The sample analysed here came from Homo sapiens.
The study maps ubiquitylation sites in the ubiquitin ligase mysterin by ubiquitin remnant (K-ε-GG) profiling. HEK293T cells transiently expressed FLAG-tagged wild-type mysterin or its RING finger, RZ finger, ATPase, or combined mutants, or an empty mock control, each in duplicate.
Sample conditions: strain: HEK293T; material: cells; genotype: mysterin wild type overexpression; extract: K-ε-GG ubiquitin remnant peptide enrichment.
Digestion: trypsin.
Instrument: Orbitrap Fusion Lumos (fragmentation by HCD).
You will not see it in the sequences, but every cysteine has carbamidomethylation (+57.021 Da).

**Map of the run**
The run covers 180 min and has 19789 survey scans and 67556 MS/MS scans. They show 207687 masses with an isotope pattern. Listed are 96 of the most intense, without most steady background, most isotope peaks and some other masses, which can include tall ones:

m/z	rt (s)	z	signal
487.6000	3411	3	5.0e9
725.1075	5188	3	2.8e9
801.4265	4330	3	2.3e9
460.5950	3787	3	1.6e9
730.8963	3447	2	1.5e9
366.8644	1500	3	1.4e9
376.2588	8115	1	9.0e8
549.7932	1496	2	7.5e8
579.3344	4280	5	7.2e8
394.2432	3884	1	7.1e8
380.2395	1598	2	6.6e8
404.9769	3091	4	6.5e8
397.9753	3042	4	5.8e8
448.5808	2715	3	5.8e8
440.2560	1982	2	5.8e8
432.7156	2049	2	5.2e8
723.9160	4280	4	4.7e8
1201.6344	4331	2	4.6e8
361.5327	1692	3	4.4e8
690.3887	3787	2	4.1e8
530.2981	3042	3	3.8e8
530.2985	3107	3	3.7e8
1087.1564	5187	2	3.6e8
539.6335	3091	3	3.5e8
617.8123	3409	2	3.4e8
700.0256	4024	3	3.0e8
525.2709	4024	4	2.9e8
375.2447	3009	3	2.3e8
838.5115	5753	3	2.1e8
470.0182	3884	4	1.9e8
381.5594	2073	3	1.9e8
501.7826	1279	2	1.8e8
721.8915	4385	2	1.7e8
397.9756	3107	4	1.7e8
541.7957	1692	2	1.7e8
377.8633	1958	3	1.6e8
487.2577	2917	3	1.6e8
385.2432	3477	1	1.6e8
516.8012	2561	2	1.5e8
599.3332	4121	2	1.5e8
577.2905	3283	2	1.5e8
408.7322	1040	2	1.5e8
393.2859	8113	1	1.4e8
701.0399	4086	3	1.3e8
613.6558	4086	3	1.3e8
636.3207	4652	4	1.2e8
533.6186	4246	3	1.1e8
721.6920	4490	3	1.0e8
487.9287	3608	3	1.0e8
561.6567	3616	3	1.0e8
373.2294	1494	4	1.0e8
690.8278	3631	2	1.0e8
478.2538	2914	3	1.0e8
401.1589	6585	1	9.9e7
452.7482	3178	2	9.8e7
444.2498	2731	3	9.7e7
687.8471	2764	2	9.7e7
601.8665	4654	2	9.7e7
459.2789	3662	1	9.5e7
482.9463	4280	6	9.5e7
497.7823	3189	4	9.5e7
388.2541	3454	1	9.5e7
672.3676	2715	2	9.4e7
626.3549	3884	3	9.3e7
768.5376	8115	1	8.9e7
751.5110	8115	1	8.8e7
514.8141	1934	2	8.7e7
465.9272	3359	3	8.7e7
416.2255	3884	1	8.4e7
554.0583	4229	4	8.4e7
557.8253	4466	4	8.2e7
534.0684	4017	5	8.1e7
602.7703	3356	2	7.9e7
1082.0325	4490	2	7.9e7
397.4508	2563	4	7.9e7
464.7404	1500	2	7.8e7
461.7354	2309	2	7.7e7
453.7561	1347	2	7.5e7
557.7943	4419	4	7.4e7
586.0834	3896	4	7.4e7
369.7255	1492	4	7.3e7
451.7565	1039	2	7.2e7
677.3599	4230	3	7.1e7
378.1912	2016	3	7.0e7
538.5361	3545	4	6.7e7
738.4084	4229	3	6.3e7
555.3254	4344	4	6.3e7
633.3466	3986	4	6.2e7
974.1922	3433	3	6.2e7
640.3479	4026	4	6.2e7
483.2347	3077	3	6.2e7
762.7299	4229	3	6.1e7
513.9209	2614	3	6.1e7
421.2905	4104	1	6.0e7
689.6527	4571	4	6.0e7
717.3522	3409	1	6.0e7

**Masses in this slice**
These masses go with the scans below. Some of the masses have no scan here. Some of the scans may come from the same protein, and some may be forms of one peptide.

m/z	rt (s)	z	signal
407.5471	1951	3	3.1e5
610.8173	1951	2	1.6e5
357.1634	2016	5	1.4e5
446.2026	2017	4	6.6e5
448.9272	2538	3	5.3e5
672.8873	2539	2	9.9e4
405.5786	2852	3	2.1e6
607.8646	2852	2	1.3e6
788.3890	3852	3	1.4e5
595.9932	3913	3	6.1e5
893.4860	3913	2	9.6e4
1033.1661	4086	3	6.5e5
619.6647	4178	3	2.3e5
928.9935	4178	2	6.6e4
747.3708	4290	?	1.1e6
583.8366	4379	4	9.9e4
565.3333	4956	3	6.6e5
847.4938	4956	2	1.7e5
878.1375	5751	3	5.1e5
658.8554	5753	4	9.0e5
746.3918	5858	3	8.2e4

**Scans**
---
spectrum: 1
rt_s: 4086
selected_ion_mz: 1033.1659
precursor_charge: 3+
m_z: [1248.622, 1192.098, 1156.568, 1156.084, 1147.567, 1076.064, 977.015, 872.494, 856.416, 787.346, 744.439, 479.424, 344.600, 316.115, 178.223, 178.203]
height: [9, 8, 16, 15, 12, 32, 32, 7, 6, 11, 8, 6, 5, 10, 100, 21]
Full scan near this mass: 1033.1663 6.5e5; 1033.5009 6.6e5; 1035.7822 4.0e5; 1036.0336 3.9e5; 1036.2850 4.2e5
Assigned peaks:
744.439: y6
872.494: y7 +Q
977.015: y16++
1076.064: y18++ +PT
1156.084: y19++ +C
316.115: b3 +ADE
787.346: b8
1147.567: y19-NH3++
First choice: ADEASELACPTPK[GG]EDGLAQQQTQLNLR (60%); alternatively something else (40%)
Protein: Fatty acid synthase (FASN, P49327), if the peptide is right

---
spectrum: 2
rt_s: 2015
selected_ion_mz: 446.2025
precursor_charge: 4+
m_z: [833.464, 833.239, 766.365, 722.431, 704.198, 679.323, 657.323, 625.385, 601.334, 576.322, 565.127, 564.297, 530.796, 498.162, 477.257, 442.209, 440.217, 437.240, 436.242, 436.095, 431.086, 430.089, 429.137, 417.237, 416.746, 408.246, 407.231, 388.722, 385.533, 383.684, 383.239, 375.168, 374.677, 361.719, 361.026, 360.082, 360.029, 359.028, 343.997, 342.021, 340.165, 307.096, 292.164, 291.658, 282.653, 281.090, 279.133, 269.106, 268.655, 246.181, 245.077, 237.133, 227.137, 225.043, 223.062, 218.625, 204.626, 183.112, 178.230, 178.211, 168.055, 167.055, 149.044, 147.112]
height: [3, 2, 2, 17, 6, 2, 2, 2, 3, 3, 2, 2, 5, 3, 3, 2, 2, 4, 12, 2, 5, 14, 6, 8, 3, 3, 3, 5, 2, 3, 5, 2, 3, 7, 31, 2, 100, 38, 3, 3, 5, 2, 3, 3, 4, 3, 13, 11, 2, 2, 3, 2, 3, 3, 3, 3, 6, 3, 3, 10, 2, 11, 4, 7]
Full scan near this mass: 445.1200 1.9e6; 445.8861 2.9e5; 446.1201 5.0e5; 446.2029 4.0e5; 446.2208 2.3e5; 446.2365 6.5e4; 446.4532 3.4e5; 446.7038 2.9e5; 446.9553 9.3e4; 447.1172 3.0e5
Assigned peaks:
147.112: y1 +K
246.181: y2 +V
383.239: y3 +H
625.385: y4 +K[GG]
722.431: y5 +P
361.719: y5++
269.106: b2 +MH
429.137: b3 +C
704.198: b5 +CD
833.239: b6 +E
833.464: y6-NH3
417.237: y6-NH3++
530.796: y8-H2O++
First choice: MHCCDEVQPK[GG]HVK (99%)
Protein: DNA replication licensing factor MCM6 (MCM6, Q14566)

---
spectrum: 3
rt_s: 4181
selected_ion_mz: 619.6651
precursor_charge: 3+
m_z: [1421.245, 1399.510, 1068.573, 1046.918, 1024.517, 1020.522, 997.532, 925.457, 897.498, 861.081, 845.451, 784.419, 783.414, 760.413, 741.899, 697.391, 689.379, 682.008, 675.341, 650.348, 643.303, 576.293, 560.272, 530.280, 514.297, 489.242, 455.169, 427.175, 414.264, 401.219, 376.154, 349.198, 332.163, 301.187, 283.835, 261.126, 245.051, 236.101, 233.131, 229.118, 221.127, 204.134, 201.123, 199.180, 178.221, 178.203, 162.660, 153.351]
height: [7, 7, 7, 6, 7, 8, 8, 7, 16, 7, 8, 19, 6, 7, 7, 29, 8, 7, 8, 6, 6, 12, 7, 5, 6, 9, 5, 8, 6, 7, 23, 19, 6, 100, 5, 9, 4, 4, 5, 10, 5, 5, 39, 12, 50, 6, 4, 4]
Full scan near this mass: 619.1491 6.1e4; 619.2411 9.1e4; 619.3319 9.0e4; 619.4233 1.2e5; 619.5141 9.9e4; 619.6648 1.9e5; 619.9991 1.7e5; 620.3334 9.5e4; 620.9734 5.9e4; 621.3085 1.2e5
Assigned peaks:
204.134: y2 +GK
301.187: y3 +P
414.264: y4 +I
697.391: y7 +PDA
349.198: y7++
784.419: y8 +S
897.498: y9 +L
229.118: b2 +DI
376.154: b3 +M[Oxidation]
489.242: b4 +L
560.272: b5 +A
643.303: b6-H2O
201.123: a2
233.131: internal IM[Oxidation]-CO
261.126: internal IM[Oxidation]
332.163: internal M[Oxidation]LA
514.297: internal TGK[GG]L
First choice: DIM[Oxidation]LATGK[GG]LSPDAIPGK (99%)
Protein: Fatty acid synthase (FASN, P49327)

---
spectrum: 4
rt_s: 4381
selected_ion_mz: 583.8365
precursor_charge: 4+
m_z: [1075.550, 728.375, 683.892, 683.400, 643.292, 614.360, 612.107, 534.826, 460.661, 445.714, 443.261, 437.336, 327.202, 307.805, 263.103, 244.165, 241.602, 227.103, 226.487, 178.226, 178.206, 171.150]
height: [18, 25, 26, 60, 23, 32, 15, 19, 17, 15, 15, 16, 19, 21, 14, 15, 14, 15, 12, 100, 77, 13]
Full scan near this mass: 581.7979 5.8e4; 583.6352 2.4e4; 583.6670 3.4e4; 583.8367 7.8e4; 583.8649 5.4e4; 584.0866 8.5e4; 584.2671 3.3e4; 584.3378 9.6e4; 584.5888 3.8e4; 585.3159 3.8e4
Assigned peaks:
244.165: y2 +PK
614.360: y5 +GAK[GG]
534.826: y8++ +VLK[GG]
683.400: y11++ +PEA
171.150: a2
327.202: internal VVQ
First choice: VVVQVLAEEPEAVLK[GG]GAK[GG]PK (25%); alternatively something else (75%)
Protein: Fatty acid synthase (FASN, P49327), if the peptide is right

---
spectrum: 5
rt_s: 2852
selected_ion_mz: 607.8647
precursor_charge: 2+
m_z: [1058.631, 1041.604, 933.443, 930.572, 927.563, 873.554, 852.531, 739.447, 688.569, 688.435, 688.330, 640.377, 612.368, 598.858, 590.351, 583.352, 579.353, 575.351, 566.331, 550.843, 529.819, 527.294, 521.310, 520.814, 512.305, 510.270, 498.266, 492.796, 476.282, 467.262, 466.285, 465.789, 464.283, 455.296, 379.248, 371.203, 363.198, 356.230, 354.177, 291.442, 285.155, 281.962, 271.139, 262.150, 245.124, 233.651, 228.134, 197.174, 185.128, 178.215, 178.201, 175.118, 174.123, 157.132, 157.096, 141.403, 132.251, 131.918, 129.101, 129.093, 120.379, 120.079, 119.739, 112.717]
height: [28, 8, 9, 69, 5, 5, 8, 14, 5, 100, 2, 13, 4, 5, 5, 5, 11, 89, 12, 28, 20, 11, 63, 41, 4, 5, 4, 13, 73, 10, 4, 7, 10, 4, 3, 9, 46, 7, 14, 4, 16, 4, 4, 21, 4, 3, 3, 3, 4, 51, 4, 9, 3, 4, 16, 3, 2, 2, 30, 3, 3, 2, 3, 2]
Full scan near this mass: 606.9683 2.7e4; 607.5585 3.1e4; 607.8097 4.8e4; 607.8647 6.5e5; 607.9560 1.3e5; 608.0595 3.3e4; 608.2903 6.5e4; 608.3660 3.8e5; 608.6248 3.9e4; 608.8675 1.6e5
Assigned peaks:
175.118: y1 +R
262.150: y2 +S
363.198: y3 +T
476.282: y4 +L
575.351: y5 +V
688.435: y6 +L
930.572: y7 +K[GG]
465.789: y7++
1058.631: y8 +Q
529.819: y8++
579.353: y9++ +V
157.096: b2 +GV
285.155: b3 +Q
527.294: b4 +K[GG]
640.377: b5 +L
739.447: b6 +V
852.531: b7 +L
245.124: y2-NH3
1041.604: y8-NH3
521.310: y8-NH3++
510.270: b4-NH3
129.101: a2
598.858: p-H2O++
228.134: internal VQ
356.230: internal K[GG]L
371.203: internal QK[GG]
455.296: internal K[GG]LV
583.352: internal VQK[GG]L
First choice: GVQK[GG]LVLTSR (99%)
Protein: Fatty acid synthase (FASN, P49327)

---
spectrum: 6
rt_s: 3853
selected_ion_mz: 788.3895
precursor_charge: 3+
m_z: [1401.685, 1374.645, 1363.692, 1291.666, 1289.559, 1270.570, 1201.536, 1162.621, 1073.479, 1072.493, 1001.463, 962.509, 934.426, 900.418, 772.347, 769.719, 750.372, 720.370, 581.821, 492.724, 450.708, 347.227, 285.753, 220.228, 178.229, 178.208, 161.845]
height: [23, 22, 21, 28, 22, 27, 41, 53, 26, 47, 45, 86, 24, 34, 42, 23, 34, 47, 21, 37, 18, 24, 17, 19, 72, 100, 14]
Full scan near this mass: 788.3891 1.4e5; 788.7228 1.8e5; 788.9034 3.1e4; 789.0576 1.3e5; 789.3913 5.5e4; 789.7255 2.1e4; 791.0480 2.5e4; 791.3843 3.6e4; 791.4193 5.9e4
Assigned peaks:
347.227: y3 +TVK
720.370: y6 +NQM
962.509: y7 +K[GG]
1162.621: y9 +SI
581.821: y9++
1291.666: y10 +E
772.347: b6
900.418: b7 +Q
450.708: b7++
1001.463: b8 +T
1072.493: b9 +A
1201.536: b10 +E
492.724: b8-NH3++
1270.570: b11-H2O
First choice: ELRDEEQTAESIK[GG]NQMTVK (90%)
Protein: DNA replication licensing factor MCM6 (MCM6, Q14566)

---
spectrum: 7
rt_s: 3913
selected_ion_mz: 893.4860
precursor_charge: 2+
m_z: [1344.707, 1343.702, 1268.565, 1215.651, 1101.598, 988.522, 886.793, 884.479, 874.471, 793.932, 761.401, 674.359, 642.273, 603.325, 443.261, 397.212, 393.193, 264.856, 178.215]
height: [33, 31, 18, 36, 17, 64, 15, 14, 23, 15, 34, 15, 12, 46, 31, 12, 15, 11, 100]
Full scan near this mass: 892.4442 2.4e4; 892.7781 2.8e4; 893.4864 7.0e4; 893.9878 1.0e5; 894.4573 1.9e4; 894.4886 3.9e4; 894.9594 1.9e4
Assigned peaks:
393.193: y3 +MSR
603.325: y5 +PI
674.359: y6 +A
761.401: y7 +S
874.471: y8 +L
988.522: y9 +N
1101.598: y10 +I
1215.651: y11 +N
1343.702: y12 +Q
443.261: b3 +SLK[GG]
884.479: p-H2O++
1344.707: y12 iso1
First choice: SLK[GG]QNINLSAPIMSR (99%)
Protein: DNA replication licensing factor MCM6 (MCM6, Q14566)

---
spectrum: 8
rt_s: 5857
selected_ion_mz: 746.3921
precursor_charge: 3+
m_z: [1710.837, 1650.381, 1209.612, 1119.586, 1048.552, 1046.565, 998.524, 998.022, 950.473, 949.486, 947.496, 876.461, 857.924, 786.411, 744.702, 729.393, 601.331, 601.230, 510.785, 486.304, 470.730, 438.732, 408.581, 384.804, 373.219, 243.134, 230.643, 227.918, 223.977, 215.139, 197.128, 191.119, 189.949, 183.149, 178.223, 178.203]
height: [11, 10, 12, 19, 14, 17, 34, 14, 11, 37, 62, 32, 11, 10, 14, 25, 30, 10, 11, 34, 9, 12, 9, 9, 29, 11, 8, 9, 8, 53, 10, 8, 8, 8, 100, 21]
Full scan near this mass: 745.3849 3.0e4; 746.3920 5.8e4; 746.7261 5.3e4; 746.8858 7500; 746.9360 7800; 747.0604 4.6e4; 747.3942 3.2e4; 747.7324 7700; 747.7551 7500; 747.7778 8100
Assigned peaks:
373.219: y3 +PTR
486.304: y4 +L
601.331: y5 +D
729.393: y6 +Q
876.461: y7 +F
438.732: y7++
947.496: y8 +A
1046.565: y9 +V
998.022: y16++
243.134: b2 +EI
215.139: a2
786.411: internal PLAK[GG]DF
First choice: EIPLAK[GG]DFYVAFQDLPTR (99%)
Protein: DNA replication licensing factor MCM6 (MCM6, Q14566)

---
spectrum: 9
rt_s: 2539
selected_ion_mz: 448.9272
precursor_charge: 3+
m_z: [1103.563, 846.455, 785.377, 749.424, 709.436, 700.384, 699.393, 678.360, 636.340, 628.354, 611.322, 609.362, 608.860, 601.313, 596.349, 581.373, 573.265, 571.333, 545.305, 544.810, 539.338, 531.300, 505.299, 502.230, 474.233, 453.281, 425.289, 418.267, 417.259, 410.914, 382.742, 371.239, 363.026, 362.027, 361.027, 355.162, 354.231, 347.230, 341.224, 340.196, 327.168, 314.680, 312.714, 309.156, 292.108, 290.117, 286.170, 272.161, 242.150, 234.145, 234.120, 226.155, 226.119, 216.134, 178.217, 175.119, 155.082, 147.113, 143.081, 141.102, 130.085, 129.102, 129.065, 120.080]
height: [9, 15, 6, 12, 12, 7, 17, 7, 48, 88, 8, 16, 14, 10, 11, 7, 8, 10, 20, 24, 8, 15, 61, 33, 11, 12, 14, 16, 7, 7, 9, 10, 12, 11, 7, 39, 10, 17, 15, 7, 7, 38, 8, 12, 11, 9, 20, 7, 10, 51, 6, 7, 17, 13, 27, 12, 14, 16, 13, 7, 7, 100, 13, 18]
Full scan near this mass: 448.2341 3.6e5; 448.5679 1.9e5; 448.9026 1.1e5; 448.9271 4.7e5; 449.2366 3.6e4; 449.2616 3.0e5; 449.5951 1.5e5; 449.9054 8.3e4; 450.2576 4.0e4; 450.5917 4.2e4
Assigned peaks:
147.113: y1 +K
234.145: y2 +S
347.230: y3 +I
418.267: y4 +A
505.299: y5 +S
636.340: y6 +M
749.424: y7 +L
544.810: y9++ +PK[GG]
608.860: y10++ +K
129.065: b2 +GA
596.349: b5 +KPK[GG]
709.436: b6 +L
129.102: y1-H2O
130.085: y1-NH3
216.134: y2-H2O
120.080: b3-H2O++
272.161: internal SAI
290.117: internal MSA
453.281: internal PK[GG]L
581.373: internal KPK[GG]L
609.362: y10++ iso1
First choice: GAKPK[GG]LMSAISK (98%)
Protein: Fatty acid synthase (FASN, P49327)

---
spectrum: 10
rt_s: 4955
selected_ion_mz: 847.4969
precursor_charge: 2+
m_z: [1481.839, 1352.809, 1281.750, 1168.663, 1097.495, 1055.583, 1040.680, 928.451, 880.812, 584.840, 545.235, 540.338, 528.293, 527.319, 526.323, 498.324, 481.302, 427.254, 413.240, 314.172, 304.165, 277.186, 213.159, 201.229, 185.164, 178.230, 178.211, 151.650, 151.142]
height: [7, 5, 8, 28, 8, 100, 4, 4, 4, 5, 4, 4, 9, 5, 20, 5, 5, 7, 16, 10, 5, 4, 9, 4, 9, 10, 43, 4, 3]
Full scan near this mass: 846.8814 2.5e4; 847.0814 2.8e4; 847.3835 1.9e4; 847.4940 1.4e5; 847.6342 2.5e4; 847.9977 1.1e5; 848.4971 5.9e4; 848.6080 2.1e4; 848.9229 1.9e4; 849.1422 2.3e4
Assigned peaks:
304.165: y2 +ER
1055.583: y8
528.293: y8++
1168.663: y9 +L
584.840: y9++
1281.750: y10 +L
1352.809: y11 +A
1481.839: y12 +E
213.159: b2 +VL
413.240: b4 +EA
526.323: b5 +L
185.164: a2
314.172: internal LEA
427.254: internal LEAL
First choice: VLEALLPLK[GG]GLEER (90%)
Protein: Fatty acid synthase (FASN, P49327)

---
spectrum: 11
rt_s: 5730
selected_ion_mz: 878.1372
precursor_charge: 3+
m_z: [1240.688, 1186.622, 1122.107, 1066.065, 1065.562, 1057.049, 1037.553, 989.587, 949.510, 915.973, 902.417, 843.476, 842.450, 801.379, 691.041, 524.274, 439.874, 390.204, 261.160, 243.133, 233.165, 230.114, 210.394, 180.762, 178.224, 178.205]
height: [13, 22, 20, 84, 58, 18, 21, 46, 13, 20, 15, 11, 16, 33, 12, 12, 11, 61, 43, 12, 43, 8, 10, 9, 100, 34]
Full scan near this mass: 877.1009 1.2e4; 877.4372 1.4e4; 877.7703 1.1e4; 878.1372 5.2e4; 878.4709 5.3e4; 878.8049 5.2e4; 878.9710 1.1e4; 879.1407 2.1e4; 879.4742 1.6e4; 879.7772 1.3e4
Assigned peaks:
989.587: y9
1240.688: y11 +NH
842.450: y15++
915.973: y16++ +F
1065.562: y18++ +GK[GG]
1122.107: y19++ +I
1186.622: y20++ +E
261.160: b2 +FL
390.204: b3 +E
949.510: b7
233.165: a2
243.133: internal LE
1066.065: y18++ iso1
First choice: FLEIGK[GG]FDLSQNHPLGMAIFLK (90%)
Protein: Fatty acid synthase (FASN, P49327)

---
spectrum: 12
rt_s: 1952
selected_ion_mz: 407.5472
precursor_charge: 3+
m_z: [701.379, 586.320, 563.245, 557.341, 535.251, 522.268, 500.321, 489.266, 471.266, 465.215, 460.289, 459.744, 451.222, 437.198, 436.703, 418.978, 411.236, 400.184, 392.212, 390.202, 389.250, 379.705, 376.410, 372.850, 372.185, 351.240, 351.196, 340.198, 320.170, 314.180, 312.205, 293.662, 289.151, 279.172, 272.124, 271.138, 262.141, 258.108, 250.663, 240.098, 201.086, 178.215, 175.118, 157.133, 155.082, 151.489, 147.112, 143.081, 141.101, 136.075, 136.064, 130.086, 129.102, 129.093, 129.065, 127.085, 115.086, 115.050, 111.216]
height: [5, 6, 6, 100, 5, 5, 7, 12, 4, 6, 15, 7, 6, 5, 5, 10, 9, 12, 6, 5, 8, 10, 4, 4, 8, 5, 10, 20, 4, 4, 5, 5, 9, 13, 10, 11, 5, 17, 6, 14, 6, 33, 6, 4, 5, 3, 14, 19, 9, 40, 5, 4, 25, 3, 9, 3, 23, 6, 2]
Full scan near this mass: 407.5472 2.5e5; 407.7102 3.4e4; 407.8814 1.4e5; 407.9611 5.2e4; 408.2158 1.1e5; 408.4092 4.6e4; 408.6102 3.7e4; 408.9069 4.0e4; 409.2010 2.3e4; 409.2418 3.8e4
Assigned peaks:
147.112: y1 +K
460.289: y3 +K[GG]A
557.341: y4 +P
279.172: y4++
411.236: y6++ +YT
143.081: b2 +AA
272.124: b3 +E
400.184: b4 +Q
563.245: b5 +Y
129.102: y1-H2O
130.086: y1-NH3
115.086: a2
372.185: a4
535.251: a5
201.086: internal AE
240.098: internal EQ-H2O
258.108: internal EQ
312.205: internal PK[GG]-CO
314.180: internal K[GG]A
340.198: internal PK[GG]
136.075: imm Y
First choice: AAEQYTPK[GG]AK (98%)
Protein: Fatty acid synthase (FASN, P49327)

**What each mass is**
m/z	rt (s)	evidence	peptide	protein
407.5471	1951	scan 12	AAEQYTPK[GG]AK	FASN
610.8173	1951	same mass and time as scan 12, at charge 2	AAEQYTPK[GG]AK	FASN
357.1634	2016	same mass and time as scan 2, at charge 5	MHCCDEVQPK[GG]HVK	MCM6
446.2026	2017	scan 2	MHCCDEVQPK[GG]HVK	MCM6
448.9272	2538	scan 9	GAKPK[GG]LMSAISK	FASN
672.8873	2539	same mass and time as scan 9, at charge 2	GAKPK[GG]LMSAISK	FASN
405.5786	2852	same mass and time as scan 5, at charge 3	GVQK[GG]LVLTSR	FASN
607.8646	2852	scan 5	GVQK[GG]LVLTSR	FASN
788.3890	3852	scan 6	ELRDEEQTAESIK[GG]NQMTVK	MCM6
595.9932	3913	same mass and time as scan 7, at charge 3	SLK[GG]QNINLSAPIMSR	MCM6
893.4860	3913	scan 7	SLK[GG]QNINLSAPIMSR	MCM6
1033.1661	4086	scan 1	ADEASELACPTPK[GG]EDGLAQQQTQLNLR (uncertain)	FASN, if the peptide is right
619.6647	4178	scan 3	DIM[Oxidation]LATGK[GG]LSPDAIPGK	FASN
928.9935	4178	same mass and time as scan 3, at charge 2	DIM[Oxidation]LATGK[GG]LSPDAIPGK	FASN
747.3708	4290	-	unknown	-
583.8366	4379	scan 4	VVVQVLAEEPEAVLK[GG]GAK[GG]PK (only a guess)	FASN, if the peptide is right
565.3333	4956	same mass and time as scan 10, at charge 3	VLEALLPLK[GG]GLEER	FASN
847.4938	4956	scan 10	VLEALLPLK[GG]GLEER	FASN
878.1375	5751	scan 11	FLEIGK[GG]FDLSQNHPLGMAIFLK	FASN
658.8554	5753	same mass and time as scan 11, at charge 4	FLEIGK[GG]FDLSQNHPLGMAIFLK	FASN
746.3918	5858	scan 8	EIPLAK[GG]DFYVAFQDLPTR	MCM6

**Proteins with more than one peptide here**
- Scans 2, 6, 7 and 8: 4 peptides of DNA replication licensing factor MCM6 (MCM6, Q14566). These scans cover residues 103-120, 314-332, 515-529 and 634-646 of its 821 residues.
- Scans 3, 5, 9, 10, 11 and 12: 6 peptides of Fatty acid synthase (FASN, P49327). These scans cover residues 1575-1591, 1766-1787, 1867-1878, 1908-1917, 2383-2396 and 2429-2438 of its 2511 residues. Scans 1 and 4 may belong here too.